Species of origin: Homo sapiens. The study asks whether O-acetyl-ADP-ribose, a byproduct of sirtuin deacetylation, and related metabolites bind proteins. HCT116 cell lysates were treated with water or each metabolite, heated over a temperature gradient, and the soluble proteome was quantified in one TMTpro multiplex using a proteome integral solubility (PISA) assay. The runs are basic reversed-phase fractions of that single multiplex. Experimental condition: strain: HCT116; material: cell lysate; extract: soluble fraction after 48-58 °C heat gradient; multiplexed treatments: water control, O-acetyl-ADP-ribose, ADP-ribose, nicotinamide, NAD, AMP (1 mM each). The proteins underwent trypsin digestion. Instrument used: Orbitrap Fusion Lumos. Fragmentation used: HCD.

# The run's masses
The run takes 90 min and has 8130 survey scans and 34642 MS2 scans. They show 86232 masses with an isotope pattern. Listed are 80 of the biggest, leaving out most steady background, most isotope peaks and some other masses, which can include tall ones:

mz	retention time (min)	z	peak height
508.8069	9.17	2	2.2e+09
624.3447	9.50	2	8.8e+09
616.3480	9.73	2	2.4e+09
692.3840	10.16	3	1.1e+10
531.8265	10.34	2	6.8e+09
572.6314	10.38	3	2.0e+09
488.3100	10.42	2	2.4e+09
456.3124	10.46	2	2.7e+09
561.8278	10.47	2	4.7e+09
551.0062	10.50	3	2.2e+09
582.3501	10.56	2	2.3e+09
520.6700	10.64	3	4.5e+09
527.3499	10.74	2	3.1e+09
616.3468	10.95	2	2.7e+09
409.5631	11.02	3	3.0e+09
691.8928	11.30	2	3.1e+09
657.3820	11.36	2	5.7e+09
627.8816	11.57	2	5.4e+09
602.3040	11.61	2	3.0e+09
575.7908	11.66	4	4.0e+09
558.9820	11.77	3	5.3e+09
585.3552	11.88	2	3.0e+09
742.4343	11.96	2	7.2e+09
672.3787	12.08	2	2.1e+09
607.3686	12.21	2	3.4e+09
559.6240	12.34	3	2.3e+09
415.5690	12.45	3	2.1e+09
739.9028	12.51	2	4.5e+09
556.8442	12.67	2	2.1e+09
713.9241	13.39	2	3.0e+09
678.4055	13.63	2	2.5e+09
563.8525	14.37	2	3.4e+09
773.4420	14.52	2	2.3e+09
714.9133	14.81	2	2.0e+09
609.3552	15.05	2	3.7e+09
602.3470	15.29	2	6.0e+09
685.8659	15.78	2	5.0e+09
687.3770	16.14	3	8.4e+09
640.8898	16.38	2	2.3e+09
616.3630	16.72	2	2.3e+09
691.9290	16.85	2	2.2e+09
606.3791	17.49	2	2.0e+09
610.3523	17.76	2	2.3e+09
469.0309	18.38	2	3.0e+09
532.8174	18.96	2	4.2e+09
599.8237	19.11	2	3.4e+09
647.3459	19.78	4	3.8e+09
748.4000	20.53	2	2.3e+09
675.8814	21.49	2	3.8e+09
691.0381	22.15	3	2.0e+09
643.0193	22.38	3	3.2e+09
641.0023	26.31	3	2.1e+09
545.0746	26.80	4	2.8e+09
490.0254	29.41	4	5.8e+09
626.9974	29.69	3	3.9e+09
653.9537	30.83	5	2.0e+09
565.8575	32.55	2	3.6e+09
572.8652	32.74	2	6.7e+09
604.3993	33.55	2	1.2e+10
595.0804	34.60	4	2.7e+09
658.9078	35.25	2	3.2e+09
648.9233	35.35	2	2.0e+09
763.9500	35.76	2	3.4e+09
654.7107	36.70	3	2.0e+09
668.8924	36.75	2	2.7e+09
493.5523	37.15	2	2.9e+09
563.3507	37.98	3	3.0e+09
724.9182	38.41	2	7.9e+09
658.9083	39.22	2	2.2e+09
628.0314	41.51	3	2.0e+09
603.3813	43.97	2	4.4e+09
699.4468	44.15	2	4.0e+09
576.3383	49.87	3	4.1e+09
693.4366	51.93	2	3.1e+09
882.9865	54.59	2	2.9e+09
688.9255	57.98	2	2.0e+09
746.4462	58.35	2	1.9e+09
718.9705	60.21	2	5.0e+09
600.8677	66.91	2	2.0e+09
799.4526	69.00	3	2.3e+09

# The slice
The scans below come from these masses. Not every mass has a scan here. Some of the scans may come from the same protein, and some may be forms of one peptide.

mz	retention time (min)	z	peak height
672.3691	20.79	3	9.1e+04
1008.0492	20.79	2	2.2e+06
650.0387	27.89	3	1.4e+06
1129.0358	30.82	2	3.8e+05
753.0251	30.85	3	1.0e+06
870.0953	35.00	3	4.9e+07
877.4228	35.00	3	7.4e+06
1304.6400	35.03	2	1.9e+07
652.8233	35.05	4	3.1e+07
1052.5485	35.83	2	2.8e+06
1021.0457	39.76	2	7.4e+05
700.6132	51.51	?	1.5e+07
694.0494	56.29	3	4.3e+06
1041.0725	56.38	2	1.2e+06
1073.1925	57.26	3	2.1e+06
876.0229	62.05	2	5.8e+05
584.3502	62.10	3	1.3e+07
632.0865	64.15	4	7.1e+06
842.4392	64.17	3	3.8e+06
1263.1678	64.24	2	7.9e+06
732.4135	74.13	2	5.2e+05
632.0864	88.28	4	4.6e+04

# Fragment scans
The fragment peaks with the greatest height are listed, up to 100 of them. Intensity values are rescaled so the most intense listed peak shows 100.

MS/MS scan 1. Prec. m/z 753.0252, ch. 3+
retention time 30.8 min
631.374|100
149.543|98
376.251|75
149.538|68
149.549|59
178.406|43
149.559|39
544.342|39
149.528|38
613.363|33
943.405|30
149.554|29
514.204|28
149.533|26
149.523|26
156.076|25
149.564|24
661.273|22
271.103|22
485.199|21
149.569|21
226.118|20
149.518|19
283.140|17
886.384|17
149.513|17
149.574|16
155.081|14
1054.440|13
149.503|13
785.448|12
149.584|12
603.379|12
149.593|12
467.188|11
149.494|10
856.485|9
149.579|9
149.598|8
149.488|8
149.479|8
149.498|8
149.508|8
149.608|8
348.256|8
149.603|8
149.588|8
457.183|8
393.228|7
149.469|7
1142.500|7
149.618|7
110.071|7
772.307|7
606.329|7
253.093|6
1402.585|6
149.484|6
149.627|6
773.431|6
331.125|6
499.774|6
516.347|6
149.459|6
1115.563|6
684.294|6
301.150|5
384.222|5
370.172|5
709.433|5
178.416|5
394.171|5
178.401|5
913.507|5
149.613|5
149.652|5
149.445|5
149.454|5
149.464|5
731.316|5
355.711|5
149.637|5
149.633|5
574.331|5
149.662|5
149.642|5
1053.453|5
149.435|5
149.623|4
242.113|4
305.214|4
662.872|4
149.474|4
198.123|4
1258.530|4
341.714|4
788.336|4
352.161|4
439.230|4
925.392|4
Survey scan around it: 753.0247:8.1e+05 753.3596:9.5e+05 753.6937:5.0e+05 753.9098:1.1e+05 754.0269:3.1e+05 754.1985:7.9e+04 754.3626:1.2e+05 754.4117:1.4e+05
Call: [+304.2071]-APASPGAGSDAQGPQFGWDH
P(correct): 99%
From: DDB1- and CUL4-associated factor 12 (DCAF12, Q5T6F0)
Peaks accounted for: 110.07 = imm H; 156.08 = y1; 226.12 = PGA internal; 242.11 = SPG internal; 253.09 = y2-H2O; 271.10 = y2; 283.14 = QGP internal; 305.21 = whole tag; 331.13 = AGSD internal; 348.26 = a1; 370.17 = PGAGS internal; 376.25 = b1; 457.18 = y3; 485.20 = PGAGSD internal; 514.20 = y4; 516.35 = a3; 544.34 = b3; 603.38 = a4; 613.36 = b4-H2O; 631.37 = b4; 661.27 = y5; 731.32 = PQFGWD internal; 772.31 = y6-NH3; 785.45 = b6; 856.49 = b7; 886.38 = y7; 913.51 = b8; 925.39 = y8-H2O; 943.41 = y8; 1053.45 = y9-H2O; 1054.44 = y9-NH3; 1115.56 = b10; 1142.50 = y10

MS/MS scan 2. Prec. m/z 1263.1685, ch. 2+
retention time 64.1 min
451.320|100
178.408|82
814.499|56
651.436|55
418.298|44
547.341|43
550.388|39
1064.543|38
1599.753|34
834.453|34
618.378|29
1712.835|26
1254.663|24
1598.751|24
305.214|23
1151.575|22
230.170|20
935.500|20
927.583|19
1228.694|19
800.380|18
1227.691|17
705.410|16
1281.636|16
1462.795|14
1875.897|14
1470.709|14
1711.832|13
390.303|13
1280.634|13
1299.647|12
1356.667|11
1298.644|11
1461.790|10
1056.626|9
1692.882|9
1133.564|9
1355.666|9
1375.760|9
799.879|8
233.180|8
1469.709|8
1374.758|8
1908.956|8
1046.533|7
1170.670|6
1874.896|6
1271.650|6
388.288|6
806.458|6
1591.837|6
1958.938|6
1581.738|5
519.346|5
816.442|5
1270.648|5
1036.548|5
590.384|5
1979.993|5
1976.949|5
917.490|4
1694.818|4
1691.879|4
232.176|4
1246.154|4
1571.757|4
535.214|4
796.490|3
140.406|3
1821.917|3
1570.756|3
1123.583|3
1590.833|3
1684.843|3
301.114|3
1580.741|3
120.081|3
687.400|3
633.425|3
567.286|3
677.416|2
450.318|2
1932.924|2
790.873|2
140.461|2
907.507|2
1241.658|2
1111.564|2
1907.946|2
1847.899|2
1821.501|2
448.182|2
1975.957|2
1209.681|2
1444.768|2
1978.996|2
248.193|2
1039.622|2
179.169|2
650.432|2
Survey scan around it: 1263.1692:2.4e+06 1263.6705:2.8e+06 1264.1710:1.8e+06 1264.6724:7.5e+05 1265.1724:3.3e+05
Call: [+304.2071]-LEASETESFGNEIYTVK[+304.2071]
P(correct): 99%
From: mRNA cap guanine-N(7) methyltransferase (RNMT, O43148)
Peaks accounted for: 120.08 = imm F; 301.11 = GNE internal; 305.21 = whole tag; 390.30 = a1; 418.30 = b1; 448.18 = FGNE internal; 451.32 = y1; 519.35 = a2; 547.34 = b2; 550.39 = y2; 590.38 = a3; 618.38 = b3; 633.43 = y3-H2O; 651.44 = y3; 677.42 = a4; 687.40 = b4-H2O; 705.41 = b4; 796.49 = y4-H2O; 806.46 = a5; 814.50 = y4; 816.44 = b5-H2O; 834.45 = b5; 907.51 = a6; 917.49 = b6-H2O; 927.58 = y5; 935.50 = b6; 1036.55 = a7; 1046.53 = b7-H2O; 1056.63 = y6; 1064.54 = b7; 1123.58 = a8; 1133.56 = b8-H2O; 1151.58 = b8; 1170.67 = y7; 1209.68 = y8-H2O; 1227.69 = y8; 1228.69 = y8 isotope; 1254.66 = precursor-NH3++; 1270.65 = a9; 1271.65 = a9 isotope; 1280.63 = b9-H2O; 1281.64 = b9-H2O isotope; 1298.64 = b9; 1299.65 = b9 isotope; 1355.67 = b10; 1356.67 = b10 isotope; 1374.76 = y9; 1375.76 = y9 isotope; 1444.77 = y10-NH3; 1461.79 = y10; 1462.80 = y10 isotope; 1469.71 = b11; 1470.71 = b11 isotope; 1570.76 = a12; 1571.76 = a12 isotope; 1580.74 = b12-H2O; 1590.83 = y11; 1591.84 = y11 isotope; 1598.75 = b12; 1599.75 = b12 isotope; 1691.88 = y12; 1694.82 = b13-NH3; 1711.83 = b13; 1712.84 = b13 isotope; 1874.90 = b14; 1907.95 = y14; 1975.96 = b15; 1976.95 = b15 isotope; 1979.00 = y15; 1979.99 = y15 isotope

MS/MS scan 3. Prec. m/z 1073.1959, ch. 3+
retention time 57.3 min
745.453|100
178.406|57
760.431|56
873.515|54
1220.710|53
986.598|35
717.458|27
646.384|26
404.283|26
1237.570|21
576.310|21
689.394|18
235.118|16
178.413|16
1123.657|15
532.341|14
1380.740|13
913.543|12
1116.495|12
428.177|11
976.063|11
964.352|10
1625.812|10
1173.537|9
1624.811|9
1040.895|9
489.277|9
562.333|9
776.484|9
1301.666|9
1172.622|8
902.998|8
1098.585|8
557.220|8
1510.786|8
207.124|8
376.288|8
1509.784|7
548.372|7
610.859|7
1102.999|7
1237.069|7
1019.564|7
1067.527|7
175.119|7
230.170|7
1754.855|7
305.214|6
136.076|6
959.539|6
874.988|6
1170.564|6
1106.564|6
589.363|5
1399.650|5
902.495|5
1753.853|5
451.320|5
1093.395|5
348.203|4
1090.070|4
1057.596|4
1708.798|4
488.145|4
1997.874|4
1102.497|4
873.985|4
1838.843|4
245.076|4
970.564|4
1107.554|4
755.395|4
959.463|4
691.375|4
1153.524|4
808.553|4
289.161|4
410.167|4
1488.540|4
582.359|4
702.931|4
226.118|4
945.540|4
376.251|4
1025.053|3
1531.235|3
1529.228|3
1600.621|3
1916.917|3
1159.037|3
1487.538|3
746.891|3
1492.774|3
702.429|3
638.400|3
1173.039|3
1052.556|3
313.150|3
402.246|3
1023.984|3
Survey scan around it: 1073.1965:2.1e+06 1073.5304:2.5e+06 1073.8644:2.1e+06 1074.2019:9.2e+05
Call: [+304.2071]-VQGGVPAGSDEYEDEC[+57.0215]PHLIALSSLNR
P(correct): 99%
From: Serine/threonine-protein kinase RIO2 (RIOK2, Q9BVS4)
Peaks accounted for: 136.08 = imm Y; 175.12 = y1; 207.12 = PH-CO internal; 226.12 = PAG internal; 235.12 = PH internal; 245.08 = DE internal; 289.16 = y2; 305.21 = whole tag; 313.15 = PAGS internal; 348.20 = PHL internal; 376.29 = a1; 402.25 = y3; 404.28 = b1; 428.18 = PAGSD internal; 489.28 = y4; 532.34 = b2; 557.22 = PAGSDE internal; 562.33 = y10++; 576.31 = y5; 589.36 = b3; 610.86 = y11++; 646.38 = b4; 689.39 = y6; 717.46 = a5; 745.45 = b5; 755.40 = y13++; 760.43 = y7; 873.52 = y8; 913.54 = b7; 970.56 = b8; 986.60 = y9; 1057.60 = b9; 1067.53 = precursor-NH3+++; 1116.50 = b18++; 1123.66 = y10; 1172.62 = b10; 1173.04 = b19++; 1220.71 = y11; 1237.07 = y22++; 1301.67 = b11; 1380.74 = y12; 1509.78 = y13; 1510.79 = y13 isotope; 1624.81 = y14; 1625.81 = y14 isotope; 1708.80 = b14; 1753.85 = y15; 1754.86 = y15 isotope; 1916.92 = y16; 1997.87 = b16

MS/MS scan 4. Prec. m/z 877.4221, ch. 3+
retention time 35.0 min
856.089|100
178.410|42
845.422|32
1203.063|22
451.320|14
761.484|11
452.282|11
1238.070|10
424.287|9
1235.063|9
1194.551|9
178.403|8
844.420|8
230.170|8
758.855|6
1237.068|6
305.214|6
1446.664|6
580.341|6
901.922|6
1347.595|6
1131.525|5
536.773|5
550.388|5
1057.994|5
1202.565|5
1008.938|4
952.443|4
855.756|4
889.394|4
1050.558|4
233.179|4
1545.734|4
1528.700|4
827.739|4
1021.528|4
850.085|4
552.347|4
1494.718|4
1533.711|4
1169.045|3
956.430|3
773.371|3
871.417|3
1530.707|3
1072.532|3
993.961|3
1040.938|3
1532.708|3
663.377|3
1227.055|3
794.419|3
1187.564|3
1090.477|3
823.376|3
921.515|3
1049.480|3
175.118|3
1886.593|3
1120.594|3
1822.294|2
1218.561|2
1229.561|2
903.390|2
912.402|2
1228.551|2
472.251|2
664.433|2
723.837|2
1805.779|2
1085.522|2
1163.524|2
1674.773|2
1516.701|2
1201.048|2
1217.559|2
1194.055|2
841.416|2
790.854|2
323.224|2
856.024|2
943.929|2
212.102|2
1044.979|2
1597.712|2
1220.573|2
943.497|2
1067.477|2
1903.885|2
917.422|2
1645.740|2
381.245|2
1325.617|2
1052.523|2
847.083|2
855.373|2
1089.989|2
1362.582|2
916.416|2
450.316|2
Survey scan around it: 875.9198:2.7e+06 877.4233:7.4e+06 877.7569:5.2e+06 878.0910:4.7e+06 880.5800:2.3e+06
Call: [+304.2071]-FQM[+15.9949]TQEVVC[+57.0215]DEC[+57.0215]PNVK[+304.2071], carrying a sodium ion in place of a proton (+21.982 Da) at an undetermined site
P(correct): 90%
From: DnaJ homolog subfamily B member 11 (DNAJB11, Q9UBS4)
Peaks accounted for: 305.21 = whole tag; 381.25 = y4++; 424.29 = a1; 451.32 = y1; 452.28 = b1; 536.77 = y6++; 550.39 = y2; 552.35 = a2; 580.34 = b2; 663.38 = b3-CH4SO; 664.43 = y3; 723.84 = y9++; 761.48 = y4; 773.37 = y10++; 856.09 = precursor-CH4SO+++; 871.42 = precursor-H2O+++; 901.92 = y12++; 921.52 = y5; 943.93 = y13-NH3++; 952.44 = y13++; 1021.53 = b6-CH4SO; 1057.99 = y15-CH4SO++; 1072.53 = y6; 1085.52 = b6; 1089.99 = y15++; 1120.59 = b7-CH4SO; 1187.56 = y7; 1347.60 = y8; 1446.66 = y9; 1494.72 = b10-CH4SO; 1528.70 = y10-NH3; 1545.73 = y10; 1645.74 = b11-CH4SO; 1674.77 = y11; 1805.78 = b12-CH4SO; 1903.89 = y13

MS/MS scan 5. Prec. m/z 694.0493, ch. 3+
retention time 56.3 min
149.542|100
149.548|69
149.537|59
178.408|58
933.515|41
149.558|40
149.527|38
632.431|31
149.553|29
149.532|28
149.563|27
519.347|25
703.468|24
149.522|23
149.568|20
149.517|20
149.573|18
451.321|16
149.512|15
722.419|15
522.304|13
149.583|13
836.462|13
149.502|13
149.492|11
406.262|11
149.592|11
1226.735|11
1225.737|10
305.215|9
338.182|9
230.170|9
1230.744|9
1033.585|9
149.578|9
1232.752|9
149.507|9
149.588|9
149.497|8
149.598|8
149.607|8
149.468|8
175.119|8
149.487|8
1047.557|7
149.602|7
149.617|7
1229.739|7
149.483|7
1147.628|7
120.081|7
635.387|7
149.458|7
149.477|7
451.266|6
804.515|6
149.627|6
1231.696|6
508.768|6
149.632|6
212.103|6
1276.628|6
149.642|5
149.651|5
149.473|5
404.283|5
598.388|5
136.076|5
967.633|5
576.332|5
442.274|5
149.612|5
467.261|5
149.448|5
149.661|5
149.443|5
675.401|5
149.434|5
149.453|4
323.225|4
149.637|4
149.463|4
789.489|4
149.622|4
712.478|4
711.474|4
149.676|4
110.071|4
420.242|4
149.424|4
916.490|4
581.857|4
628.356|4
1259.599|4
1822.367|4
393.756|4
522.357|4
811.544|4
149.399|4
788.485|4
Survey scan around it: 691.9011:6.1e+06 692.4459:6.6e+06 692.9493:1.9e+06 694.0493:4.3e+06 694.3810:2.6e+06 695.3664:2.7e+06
Call: [+304.2071]-TLLATGGDNPNSLAIYR
P(correct): 99%
From: DDB1- and CUL4-associated factor 12 (DCAF12, Q5T6F0)
Peaks accounted for: 136.08 = imm Y; 175.12 = y1; 305.22 = whole tag; 338.18 = y2; 406.26 = b1; 451.27 = y3; 467.26 = y8++; 519.35 = b2; 522.30 = y4; 632.43 = b3; 635.39 = y5; 703.47 = b4; 722.42 = y6; 804.52 = b5; 836.46 = y7; 916.49 = y8-NH3; 933.52 = y8; 1033.59 = b8; 1047.56 = y9; 1147.63 = b9; 1259.60 = y12-NH3; 1276.63 = y12
Probably co-isolated: [+304.2071]-DGVVLFK[+304.2071] [z=2] - 451.32 = y1; 576.33 = b3; 598.39 = y2; 675.40 = b4; 711.47 = y3; 788.49 = b5

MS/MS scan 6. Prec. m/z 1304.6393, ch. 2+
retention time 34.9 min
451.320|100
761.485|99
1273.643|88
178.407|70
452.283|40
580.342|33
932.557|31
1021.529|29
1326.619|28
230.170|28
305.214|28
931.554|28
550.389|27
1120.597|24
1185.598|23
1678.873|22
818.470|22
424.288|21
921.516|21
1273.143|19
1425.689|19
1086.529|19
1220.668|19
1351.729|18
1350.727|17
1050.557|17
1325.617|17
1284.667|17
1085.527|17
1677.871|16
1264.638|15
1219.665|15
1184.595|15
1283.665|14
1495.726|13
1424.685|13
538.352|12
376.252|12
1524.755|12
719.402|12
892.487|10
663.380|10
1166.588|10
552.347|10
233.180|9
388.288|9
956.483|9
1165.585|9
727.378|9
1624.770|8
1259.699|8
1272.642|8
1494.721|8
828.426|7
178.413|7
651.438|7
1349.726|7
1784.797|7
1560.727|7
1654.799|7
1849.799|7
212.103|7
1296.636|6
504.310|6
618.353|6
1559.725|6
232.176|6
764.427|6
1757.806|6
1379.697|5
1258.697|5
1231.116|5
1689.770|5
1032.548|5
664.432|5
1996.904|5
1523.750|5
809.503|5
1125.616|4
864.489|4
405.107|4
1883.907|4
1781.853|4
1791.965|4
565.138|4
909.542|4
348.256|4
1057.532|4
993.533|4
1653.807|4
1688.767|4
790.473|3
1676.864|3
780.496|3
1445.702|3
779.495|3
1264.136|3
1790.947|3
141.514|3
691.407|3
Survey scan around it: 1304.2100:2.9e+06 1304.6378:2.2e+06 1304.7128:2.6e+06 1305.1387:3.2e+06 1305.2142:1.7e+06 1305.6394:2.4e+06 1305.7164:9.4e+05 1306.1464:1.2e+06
Relative to scan 4, this peptide measures about 21.98 Da lighter. Shared peaks include scan 4's b1, b2, b6, y1, y2, y3, y4 and y5. Moved by the same mass: scan 4's y6 to 1050.56, y7 to 1165.59, y8 to 1325.62, y9 to 1424.69, y10 to 1523.75.
Call: [+304.2071]-FQM[+15.9949]TQEVVC[+57.0215]DEC[+57.0215]PNVK[+304.2071]
P(correct): 99%
From: DnaJ homolog subfamily B member 11 (DNAJB11, Q9UBS4)
Peaks accounted for: 305.21 = whole tag; 405.11 = C[+57.0215]DE internal; 424.29 = a1; 451.32 = y1; 452.28 = b1; 550.39 = y2; 552.35 = a2; 565.14 = C[+57.0215]DEC[+57.0215] internal; 580.34 = b2; 663.38 = b3-CH4SO; 664.43 = y3; 727.38 = b3; 761.49 = y4; 764.43 = b4-CH4SO; 828.43 = b4; 892.49 = b5-CH4SO; 921.52 = y5; 956.48 = b5; 1021.53 = b6-CH4SO; 1032.55 = y6-H2O; 1050.56 = y6; 1057.53 = a6; 1085.53 = b6; 1086.53 = b6 isotope; 1120.60 = b7-CH4SO; 1165.59 = y7; 1166.59 = b7-H2O; 1184.60 = b7; 1219.67 = b8-CH4SO; 1220.67 = b8-CH4SO isotope; 1272.64 = precursor-CH4SO++; 1273.14 = precursor-CH4SO++ isotope; 1283.67 = b8; 1284.67 = b8 isotope; 1325.62 = y8; 1379.70 = b9-CH4SO; 1424.69 = y9; 1425.69 = b9-H2O; 1494.72 = b10-CH4SO; 1495.73 = b10-CH4SO isotope; 1523.75 = y10
Probably co-isolated: [+304.2071]-AQGGTVLPTEPQSEEQLSK[+304.2071] [z=2] - 504.31 = b2; 538.35 = y2; 618.35 = b4; 651.44 = y3; 719.40 = b5; 779.50 = y4; 818.47 = b6; 931.55 = b7; 1258.70 = b10; 1349.73 = y9; 1676.86 = y12

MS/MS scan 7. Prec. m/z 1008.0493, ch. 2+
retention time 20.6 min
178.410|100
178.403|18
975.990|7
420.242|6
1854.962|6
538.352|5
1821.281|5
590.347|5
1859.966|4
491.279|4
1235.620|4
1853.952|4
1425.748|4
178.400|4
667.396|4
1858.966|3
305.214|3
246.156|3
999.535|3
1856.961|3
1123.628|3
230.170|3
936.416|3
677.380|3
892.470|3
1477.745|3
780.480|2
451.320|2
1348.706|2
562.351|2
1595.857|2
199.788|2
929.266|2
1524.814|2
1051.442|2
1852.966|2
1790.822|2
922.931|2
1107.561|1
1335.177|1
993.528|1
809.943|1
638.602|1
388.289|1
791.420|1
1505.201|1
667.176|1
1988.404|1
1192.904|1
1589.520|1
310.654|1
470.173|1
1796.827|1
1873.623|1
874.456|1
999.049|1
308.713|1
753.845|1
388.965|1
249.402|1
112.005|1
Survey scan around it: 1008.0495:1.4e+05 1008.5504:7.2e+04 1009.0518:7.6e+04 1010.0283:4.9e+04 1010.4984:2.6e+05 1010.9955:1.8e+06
Call: [+304.2071]-DAVSNTTNQLESK[+304.2071]
P(correct): 99%
From: Kinectin (KTN1, Q86UP2)
Peaks accounted for: 305.21 = whole tag; 420.24 = b1; 451.32 = y1; 491.28 = b2; 538.35 = y2; 562.35 = a3; 590.35 = b3; 667.40 = y3; 677.38 = b4; 780.48 = y4; 791.42 = b5; 874.46 = b6-H2O; 892.47 = b6; 999.05 = precursor-H2O++; 999.54 = precursor-NH3++; 1107.56 = b8; 1123.63 = y7; 1235.62 = b9; 1348.71 = b10; 1425.75 = y10; 1477.75 = b11; 1524.81 = y11; 1595.86 = y12

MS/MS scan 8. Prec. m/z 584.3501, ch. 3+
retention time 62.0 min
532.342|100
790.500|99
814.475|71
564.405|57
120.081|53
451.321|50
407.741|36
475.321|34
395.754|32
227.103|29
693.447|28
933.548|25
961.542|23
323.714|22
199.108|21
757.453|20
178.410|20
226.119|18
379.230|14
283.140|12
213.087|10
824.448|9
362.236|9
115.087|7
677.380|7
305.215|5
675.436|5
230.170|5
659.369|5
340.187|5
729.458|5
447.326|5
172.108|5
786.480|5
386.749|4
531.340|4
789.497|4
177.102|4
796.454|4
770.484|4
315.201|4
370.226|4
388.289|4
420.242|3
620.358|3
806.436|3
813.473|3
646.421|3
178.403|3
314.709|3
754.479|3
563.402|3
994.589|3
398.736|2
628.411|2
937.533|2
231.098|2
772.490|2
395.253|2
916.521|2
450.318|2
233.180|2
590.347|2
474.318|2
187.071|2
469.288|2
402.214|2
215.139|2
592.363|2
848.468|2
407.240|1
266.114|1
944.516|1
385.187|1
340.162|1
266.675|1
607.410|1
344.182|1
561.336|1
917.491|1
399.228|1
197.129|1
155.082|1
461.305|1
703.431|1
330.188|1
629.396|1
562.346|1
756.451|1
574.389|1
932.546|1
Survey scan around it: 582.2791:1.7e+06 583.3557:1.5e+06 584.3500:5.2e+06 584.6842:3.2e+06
Call: [+304.2071]-GLGPQGFPELK[+304.2071]
P(correct): 99%
From: Uroporphyrinogen decarboxylase (UROD, P06132)
Peaks accounted for: 120.08 = imm F; 155.08 = GP internal; 199.11 = PE-CO internal; 226.12 = PQ internal; 227.10 = PE internal; 283.14 = GPQ internal; 305.22 = whole tag; 340.16 = GPQG internal; 340.19 = PEL internal; 362.24 = b1; 386.75 = y4-H2O++; 395.75 = y4++; 407.24 = y8+++; 447.33 = a2; 451.32 = y1; 469.29 = y5++; 475.32 = b2; 532.34 = b3; 564.41 = y2; 629.40 = b4; 675.44 = y3-H2O; 693.45 = y3; 729.46 = a5; 757.45 = b5; 772.49 = y4-H2O; 786.48 = a6; 790.50 = y4; 814.48 = b6; 933.55 = a7; 944.52 = b7-NH3; 961.54 = b7; 994.59 = y6

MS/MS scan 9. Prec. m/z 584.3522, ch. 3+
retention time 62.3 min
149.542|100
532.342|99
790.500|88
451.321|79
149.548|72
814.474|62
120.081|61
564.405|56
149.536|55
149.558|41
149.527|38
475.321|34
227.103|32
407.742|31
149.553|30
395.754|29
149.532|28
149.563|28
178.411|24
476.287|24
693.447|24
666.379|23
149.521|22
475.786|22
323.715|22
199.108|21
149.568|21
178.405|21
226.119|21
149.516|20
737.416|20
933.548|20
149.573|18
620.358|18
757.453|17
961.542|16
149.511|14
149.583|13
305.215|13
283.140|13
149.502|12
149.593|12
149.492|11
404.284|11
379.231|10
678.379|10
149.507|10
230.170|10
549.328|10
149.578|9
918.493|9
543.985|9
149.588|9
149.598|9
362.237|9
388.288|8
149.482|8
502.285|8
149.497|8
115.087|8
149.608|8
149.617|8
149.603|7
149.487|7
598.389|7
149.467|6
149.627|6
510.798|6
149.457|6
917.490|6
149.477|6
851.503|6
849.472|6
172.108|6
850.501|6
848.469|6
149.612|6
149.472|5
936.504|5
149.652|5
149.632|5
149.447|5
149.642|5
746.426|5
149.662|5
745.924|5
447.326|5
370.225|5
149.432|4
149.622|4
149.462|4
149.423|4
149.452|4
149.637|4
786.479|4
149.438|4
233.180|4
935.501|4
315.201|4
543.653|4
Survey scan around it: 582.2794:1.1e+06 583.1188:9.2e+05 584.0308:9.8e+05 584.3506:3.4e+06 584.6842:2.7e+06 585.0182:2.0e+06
The same precursor as scan 8 and at about the same time. Shared peaks include that scan's b5, b6, b7, y1, y2, y3, y4 and y4++.
Call: [+304.2071]-GLGPQGFPELK[+304.2071]
P(correct): 99%
From: Uroporphyrinogen decarboxylase (UROD, P06132)
Peaks accounted for: 120.08 = imm F; 283.14 = GPQ internal; 305.22 = whole tag; 362.24 = b1; 395.75 = y4++; 447.33 = a2; 451.32 = y1; 475.32 = b2; 532.34 = b3; 564.41 = y2; 693.45 = y3; 757.45 = b5; 786.48 = a6; 790.50 = y4; 814.47 = b6; 933.55 = a7; 961.54 = b7

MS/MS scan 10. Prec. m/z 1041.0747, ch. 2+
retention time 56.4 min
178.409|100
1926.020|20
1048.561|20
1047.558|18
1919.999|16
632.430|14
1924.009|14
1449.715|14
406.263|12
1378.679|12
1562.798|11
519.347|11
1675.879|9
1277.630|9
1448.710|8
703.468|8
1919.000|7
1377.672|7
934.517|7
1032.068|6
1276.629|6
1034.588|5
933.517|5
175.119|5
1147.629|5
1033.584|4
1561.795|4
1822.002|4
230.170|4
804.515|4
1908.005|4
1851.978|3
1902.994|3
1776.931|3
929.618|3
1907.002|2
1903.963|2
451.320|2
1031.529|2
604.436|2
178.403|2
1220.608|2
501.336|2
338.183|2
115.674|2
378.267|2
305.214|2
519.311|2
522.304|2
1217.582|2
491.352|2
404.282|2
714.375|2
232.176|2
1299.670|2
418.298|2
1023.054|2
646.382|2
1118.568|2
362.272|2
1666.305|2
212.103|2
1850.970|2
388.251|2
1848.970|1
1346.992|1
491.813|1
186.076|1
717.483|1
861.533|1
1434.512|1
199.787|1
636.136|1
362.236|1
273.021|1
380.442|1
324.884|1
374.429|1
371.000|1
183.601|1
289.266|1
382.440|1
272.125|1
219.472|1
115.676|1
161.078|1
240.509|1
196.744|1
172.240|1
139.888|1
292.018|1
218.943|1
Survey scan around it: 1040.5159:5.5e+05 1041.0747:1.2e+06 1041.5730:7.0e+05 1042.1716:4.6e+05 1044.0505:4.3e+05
Call: [+304.2071]-TLLATGGDNPNSLAIYR picked at isotope +1
P(correct): 99%
From: DDB1- and CUL4-associated factor 12 (DCAF12, Q5T6F0)
Peaks accounted for: 175.12 = y1; 305.21 = whole tag; 338.18 = y2; 378.27 = a1; 406.26 = b1; 491.35 = a2; 501.34 = b2-H2O; 519.35 = b2; 522.30 = y4; 604.44 = a3; 632.43 = b3; 703.47 = b4; 804.52 = b5; 861.53 = b6; 933.52 = y8; 934.52 = y8 isotope; 1032.07 = precursor-NH3++; 1033.58 = b8; 1034.59 = b8 isotope; 1047.56 = y9; 1048.56 = y9 isotope; 1147.63 = b9; 1276.63 = y12; 1277.63 = y12 isotope; 1377.67 = y13; 1378.68 = y13 isotope; 1448.71 = y14; 1449.72 = y14 isotope; 1561.80 = y15; 1562.80 = y15 isotope

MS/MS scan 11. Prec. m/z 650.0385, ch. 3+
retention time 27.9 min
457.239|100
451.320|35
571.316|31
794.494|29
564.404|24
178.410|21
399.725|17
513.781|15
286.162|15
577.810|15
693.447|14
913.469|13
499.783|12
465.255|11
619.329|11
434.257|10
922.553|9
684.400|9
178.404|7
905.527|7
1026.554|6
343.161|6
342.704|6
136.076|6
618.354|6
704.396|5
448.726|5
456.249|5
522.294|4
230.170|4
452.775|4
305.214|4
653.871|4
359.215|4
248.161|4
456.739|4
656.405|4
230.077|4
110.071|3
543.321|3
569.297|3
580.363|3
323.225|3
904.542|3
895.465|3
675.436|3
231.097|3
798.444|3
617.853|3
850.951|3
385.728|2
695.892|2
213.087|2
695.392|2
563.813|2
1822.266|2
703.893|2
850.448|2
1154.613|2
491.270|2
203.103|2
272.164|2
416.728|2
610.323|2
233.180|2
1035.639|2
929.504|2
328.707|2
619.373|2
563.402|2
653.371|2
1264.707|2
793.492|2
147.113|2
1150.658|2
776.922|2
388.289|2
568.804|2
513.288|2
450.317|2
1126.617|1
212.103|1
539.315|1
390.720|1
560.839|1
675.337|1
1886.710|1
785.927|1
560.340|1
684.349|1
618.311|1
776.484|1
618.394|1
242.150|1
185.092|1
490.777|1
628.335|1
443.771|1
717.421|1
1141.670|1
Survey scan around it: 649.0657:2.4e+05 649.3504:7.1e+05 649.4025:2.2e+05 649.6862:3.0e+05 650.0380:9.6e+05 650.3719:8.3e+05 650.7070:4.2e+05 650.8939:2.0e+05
Call: [+304.2071]-EHINDLQTELK[+304.2071]
P(correct): 99%
From: Serine/threonine-protein kinase LMTK2 (LMTK2, Q8IWU2)
Peaks accounted for: 110.07 = imm H; 203.10 = TE-CO internal; 213.09 = TE-H2O internal; 230.08 = ND internal; 231.10 = TE internal; 242.15 = LQ internal; 286.16 = b2++; 305.21 = whole tag; 342.70 = b3++; 343.16 = IND internal; 390.72 = b4-H2O++; 399.73 = b4++; 434.26 = b1; 448.73 = b5-NH3++; 451.32 = y1; 452.78 = y5-H2O++; 456.25 = INDL internal; 457.24 = b5++; 513.78 = b6++; 543.32 = a2; 564.40 = y2; 568.80 = b7-H2O++; 569.30 = b7-NH3++; 571.32 = b2; 577.81 = b7++; 619.33 = b8-H2O++; 628.34 = b8++; 656.41 = a3; 675.44 = y3-H2O; 684.40 = b3; 693.45 = y3; 776.48 = y4-H2O; 794.49 = y4; 798.44 = b4; 895.47 = b5-H2O; 904.54 = y5-H2O; 905.53 = y5-NH3; 913.47 = b5; 922.55 = y5; 1026.55 = b6; 1035.64 = y6; 1126.62 = a7; 1150.66 = y7; 1154.61 = b7; 1264.71 = y8

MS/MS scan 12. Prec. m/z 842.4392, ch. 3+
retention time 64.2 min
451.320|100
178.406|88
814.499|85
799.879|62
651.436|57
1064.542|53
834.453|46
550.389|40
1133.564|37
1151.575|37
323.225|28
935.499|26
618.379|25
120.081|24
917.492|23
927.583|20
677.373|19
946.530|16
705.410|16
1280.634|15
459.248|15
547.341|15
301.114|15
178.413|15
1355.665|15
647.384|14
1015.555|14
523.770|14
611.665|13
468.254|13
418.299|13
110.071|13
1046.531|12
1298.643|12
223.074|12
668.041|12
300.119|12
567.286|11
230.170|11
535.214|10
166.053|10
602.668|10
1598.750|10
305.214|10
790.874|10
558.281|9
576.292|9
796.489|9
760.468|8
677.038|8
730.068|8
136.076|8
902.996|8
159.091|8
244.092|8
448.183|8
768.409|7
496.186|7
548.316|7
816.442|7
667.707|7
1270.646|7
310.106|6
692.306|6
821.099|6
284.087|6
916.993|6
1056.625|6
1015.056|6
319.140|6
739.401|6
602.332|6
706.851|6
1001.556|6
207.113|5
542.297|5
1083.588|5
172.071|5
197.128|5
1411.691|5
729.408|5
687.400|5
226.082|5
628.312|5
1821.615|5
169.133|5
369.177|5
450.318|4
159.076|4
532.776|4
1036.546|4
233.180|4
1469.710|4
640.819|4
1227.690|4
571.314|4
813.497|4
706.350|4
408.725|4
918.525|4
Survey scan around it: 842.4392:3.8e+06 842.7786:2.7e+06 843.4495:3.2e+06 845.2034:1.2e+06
Same neutral mass as scan 2, at another charge and at about the same time. Shared peaks include scan 2's b12, y1, y2, y3, y4, y5, y6 and y8.
Call: [+304.2071]-LEASETESFGNEIYTVK[+304.2071]
P(correct): 90%
From: mRNA cap guanine-N(7) methyltransferase (RNMT, O43148)
Peaks accounted for: 120.08 = imm F; 136.08 = imm Y; 159.08 = AS internal; 172.07 = GN internal; 226.08 = NE-H2O internal; 244.09 = NE internal; 301.11 = GNE internal; 305.21 = whole tag; 319.14 = FGN internal; 418.30 = b1; 448.18 = FGNE internal; 451.32 = y1; 547.34 = b2; 550.39 = y2; 618.38 = b3; 651.44 = y3; 687.40 = b4-H2O; 705.41 = b4; 796.49 = y4-H2O; 814.50 = y4; 816.44 = b5-H2O; 834.45 = b5; 917.49 = b6-H2O; 927.58 = y5; 935.50 = b6; 1036.55 = a7; 1046.53 = b7-H2O; 1056.63 = y6; 1064.54 = b7; 1133.56 = b8-H2O; 1151.58 = b8; 1227.69 = y8; 1270.65 = a9; 1280.63 = b9-H2O; 1298.64 = b9; 1355.67 = b10; 1469.71 = b11; 1598.75 = b12

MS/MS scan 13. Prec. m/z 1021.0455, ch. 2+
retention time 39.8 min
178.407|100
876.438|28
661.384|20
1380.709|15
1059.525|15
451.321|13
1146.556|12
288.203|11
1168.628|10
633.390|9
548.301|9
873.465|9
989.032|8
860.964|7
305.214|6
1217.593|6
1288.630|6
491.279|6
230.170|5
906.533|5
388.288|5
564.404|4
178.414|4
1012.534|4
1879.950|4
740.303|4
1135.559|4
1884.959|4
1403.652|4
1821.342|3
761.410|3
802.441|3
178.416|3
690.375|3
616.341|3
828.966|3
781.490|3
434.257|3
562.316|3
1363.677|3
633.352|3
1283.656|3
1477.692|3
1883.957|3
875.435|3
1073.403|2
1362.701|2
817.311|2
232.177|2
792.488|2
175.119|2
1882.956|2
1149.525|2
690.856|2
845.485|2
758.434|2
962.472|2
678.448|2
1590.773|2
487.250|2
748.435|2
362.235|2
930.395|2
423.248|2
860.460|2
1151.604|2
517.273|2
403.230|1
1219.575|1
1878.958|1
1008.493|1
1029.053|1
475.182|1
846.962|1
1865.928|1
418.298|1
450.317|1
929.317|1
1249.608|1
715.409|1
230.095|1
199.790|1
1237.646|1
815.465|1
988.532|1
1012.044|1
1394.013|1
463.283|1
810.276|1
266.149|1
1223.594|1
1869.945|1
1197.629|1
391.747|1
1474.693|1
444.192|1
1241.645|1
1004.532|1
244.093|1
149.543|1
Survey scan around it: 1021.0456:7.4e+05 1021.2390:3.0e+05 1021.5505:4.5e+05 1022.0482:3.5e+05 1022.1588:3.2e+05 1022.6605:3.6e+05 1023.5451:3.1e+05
Call: [+304.2071]-GEGLPN[+0.9840]FDNNNIK[+304.2071]
P(correct): 99%
From: DnaJ homolog subfamily B member 11 (DNAJB11, Q9UBS4)
Peaks accounted for: 305.21 = whole tag; 362.24 = b1; 451.32 = y1; 463.28 = a2; 475.18 = PN[+0.9840]FD internal; 491.28 = b2; 548.30 = b3; 564.40 = y2; 633.39 = a4; 661.38 = b4; 678.45 = y3; 690.86 = y9++; 758.43 = b5; 792.49 = y4; 873.47 = b6; 906.53 = y5; 1004.53 = y6-NH3; 1012.04 = precursor-H2O++; 1012.53 = precursor-NH3++; 1135.56 = b8; 1151.60 = y7-NH3; 1168.63 = y7; 1249.61 = b9; 1283.66 = y8; 1362.70 = y9-H2O; 1363.68 = y9-NH3; 1380.71 = y9; 1477.69 = b11; 1590.77 = b12

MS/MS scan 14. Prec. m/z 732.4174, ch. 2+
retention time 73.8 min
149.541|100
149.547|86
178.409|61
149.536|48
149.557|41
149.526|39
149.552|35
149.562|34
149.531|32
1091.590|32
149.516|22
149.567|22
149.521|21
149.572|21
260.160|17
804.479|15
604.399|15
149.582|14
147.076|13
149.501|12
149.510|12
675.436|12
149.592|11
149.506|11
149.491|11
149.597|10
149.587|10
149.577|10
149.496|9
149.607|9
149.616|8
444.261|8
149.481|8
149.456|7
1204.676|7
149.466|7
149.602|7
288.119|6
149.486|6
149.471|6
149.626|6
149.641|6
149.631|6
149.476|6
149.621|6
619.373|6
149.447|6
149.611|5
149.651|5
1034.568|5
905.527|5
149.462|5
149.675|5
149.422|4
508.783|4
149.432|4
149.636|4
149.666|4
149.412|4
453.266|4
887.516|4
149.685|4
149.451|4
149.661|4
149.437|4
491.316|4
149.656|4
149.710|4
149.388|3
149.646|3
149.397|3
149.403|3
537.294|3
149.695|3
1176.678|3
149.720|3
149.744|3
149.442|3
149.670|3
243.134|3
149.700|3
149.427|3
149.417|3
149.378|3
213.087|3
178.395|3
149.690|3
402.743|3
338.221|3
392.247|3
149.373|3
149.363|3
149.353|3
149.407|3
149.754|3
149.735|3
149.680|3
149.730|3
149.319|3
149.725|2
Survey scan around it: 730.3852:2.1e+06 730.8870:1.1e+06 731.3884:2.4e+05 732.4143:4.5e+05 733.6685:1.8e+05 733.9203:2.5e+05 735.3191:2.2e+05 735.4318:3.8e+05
Call: [+304.2071]-SVLAETEGILQ
P(correct): 90%
From: Kinectin (KTN1, Q86UP2)
Peaks accounted for: 147.08 = y1; 243.13 = y2-NH3; 260.16 = y2; 392.25 = b1; 491.32 = b2; 604.40 = b3; 675.44 = b4; 804.48 = b5; 887.52 = b6-H2O; 905.53 = b6; 1034.57 = b7; 1091.59 = b8; 1176.68 = a9; 1204.68 = b9

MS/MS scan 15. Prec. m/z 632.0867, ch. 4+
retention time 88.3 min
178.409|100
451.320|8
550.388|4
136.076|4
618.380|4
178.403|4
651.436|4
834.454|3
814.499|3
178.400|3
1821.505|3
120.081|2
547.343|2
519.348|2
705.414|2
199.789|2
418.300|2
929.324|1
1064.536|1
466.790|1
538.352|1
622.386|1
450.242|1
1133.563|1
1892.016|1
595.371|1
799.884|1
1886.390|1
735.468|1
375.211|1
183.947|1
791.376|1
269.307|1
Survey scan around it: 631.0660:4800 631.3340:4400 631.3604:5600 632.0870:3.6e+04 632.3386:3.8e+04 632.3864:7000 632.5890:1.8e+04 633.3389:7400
Same neutral mass as scan 2, at another charge, but 24 min later. The peaks in common include that scan's b3, b4, b5, b7, y1, y2, y3 and y4.
Call: [+304.2071]-LEASETESFGNEIYTVK[+304.2071]
P(correct): 99%
From: mRNA cap guanine-N(7) methyltransferase (RNMT, O43148)
Peaks accounted for: 120.08 = imm F; 136.08 = imm Y; 418.30 = b1; 451.32 = y1; 519.35 = a2; 547.34 = b2; 550.39 = y2; 618.38 = b3; 651.44 = y3; 705.41 = b4; 814.50 = y4; 834.45 = b5; 1064.54 = b7; 1133.56 = b8-H2O

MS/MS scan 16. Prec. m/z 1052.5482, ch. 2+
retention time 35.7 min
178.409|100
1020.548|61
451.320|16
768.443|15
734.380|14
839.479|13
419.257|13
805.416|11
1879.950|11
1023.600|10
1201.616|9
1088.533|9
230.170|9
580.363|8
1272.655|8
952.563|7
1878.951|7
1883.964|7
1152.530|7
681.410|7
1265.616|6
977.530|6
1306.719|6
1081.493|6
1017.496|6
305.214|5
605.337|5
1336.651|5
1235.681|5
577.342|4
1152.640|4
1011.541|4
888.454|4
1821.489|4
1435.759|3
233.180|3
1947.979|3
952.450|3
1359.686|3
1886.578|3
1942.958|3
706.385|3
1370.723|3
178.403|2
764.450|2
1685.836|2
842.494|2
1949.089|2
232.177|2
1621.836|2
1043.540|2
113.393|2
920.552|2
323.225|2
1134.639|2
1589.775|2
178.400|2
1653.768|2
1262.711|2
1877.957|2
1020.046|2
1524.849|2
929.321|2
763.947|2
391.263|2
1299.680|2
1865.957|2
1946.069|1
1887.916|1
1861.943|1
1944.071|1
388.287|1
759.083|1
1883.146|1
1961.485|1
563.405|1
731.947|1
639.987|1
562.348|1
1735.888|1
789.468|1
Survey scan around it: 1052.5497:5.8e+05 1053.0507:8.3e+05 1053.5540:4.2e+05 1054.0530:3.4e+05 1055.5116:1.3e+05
Call: [+304.2071]-NWEAM[+15.9949]EALASTEK[+304.2071]
P(correct): 99%
From: Kinectin (KTN1, Q86UP2)
Peaks accounted for: 305.21 = whole tag; 391.26 = a1; 419.26 = b1; 451.32 = y1; 562.35 = y2-H2O; 577.34 = a2; 580.36 = y2; 605.34 = b2; 681.41 = y3; 706.39 = a3; 734.38 = b3; 768.44 = y4; 805.42 = b4; 839.48 = y5; 888.45 = b5-CH4SO; 952.45 = b5; 952.56 = y6; 1017.50 = b6-CH4SO; 1020.55 = precursor-CH4SO++; 1023.60 = y7; 1043.54 = precursor-H2O++; 1081.49 = b6; 1088.53 = b7-CH4SO; 1134.64 = y8-H2O; 1152.53 = b7; 1152.64 = y8; 1201.62 = b8-CH4SO; 1235.68 = y9-CH4SO; 1265.62 = b8; 1272.66 = b9-CH4SO; 1299.68 = y9; 1306.72 = y10-CH4SO; 1336.65 = b9; 1359.69 = b10-CH4SO; 1370.72 = y10; 1435.76 = y11-CH4SO; 1589.78 = b12-CH4SO; 1621.84 = y12-CH4SO; 1653.77 = b12; 1685.84 = y12

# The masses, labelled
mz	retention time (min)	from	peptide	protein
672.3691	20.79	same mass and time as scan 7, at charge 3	[+304.2071]-DAVSNTTNQLESK[+304.2071]	KTN1
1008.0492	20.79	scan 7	[+304.2071]-DAVSNTTNQLESK[+304.2071]	KTN1
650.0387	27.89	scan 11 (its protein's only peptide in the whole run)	[+304.2071]-EHINDLQTELK[+304.2071]	LMTK2 (rests on one peptide)
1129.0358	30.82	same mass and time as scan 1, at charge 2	[+304.2071]-APASPGAGSDAQGPQFGWDH	DCAF12
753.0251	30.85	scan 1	[+304.2071]-APASPGAGSDAQGPQFGWDH	DCAF12
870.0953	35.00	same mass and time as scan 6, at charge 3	[+304.2071]-FQM[+15.9949]TQEVVC[+57.0215]DEC[+57.0215]PNVK[+304.2071]	DNAJB11
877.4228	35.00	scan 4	[+304.2071]-FQM[+15.9949]TQEVVC[+57.0215]DEC[+57.0215]PNVK[+304.2071] with a sodium ion in place of a proton (+21.982 Da) (unlocalised)	DNAJB11
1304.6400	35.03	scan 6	[+304.2071]-FQM[+15.9949]TQEVVC[+57.0215]DEC[+57.0215]PNVK[+304.2071]	DNAJB11
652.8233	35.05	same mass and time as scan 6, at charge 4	[+304.2071]-FQM[+15.9949]TQEVVC[+57.0215]DEC[+57.0215]PNVK[+304.2071]	DNAJB11
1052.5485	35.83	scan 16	[+304.2071]-NWEAM[+15.9949]EALASTEK[+304.2071]	KTN1
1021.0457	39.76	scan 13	[+304.2071]-GEGLPN[+0.9840]FDNNNIK[+304.2071]	DNAJB11
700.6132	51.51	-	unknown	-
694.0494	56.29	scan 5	[+304.2071]-TLLATGGDNPNSLAIYR	DCAF12
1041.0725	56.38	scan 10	[+304.2071]-TLLATGGDNPNSLAIYR picked at isotope +1	DCAF12
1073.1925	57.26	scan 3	[+304.2071]-VQGGVPAGSDEYEDEC[+57.0215]PHLIALSSLNR	RIOK2
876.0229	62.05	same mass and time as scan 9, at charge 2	[+304.2071]-GLGPQGFPELK[+304.2071]	UROD
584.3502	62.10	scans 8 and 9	[+304.2071]-GLGPQGFPELK[+304.2071]	UROD
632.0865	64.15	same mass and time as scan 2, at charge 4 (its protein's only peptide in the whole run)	[+304.2071]-LEASETESFGNEIYTVK[+304.2071]	RNMT (rests on one peptide)
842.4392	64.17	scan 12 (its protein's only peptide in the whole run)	[+304.2071]-LEASETESFGNEIYTVK[+304.2071]	RNMT (rests on one peptide)
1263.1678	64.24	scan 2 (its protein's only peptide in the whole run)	[+304.2071]-LEASETESFGNEIYTVK[+304.2071]	RNMT (rests on one peptide)
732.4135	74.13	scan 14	[+304.2071]-SVLAETEGILQ	KTN1
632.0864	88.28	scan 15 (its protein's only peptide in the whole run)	[+304.2071]-LEASETESFGNEIYTVK[+304.2071]	RNMT (rests on one peptide)

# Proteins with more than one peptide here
- Scans 1, 5 and 10: 2 peptides of DDB1- and CUL4-associated factor 12 (DCAF12, Q5T6F0). These scans cover residues 12-31 and 153-169 of its 453 residues.
- Scans 4, 6 and 13: 2 peptides of DnaJ homolog subfamily B member 11 (DNAJB11, Q9UBS4). These scans cover residues 185-200 and 303-315 of its 358 residues.
- Scans 7, 14 and 16: 3 peptides of Kinectin (KTN1, Q86UP2). These scans cover residues 431-443, 1036-1048 and 1141-1151 of its 1357 residues.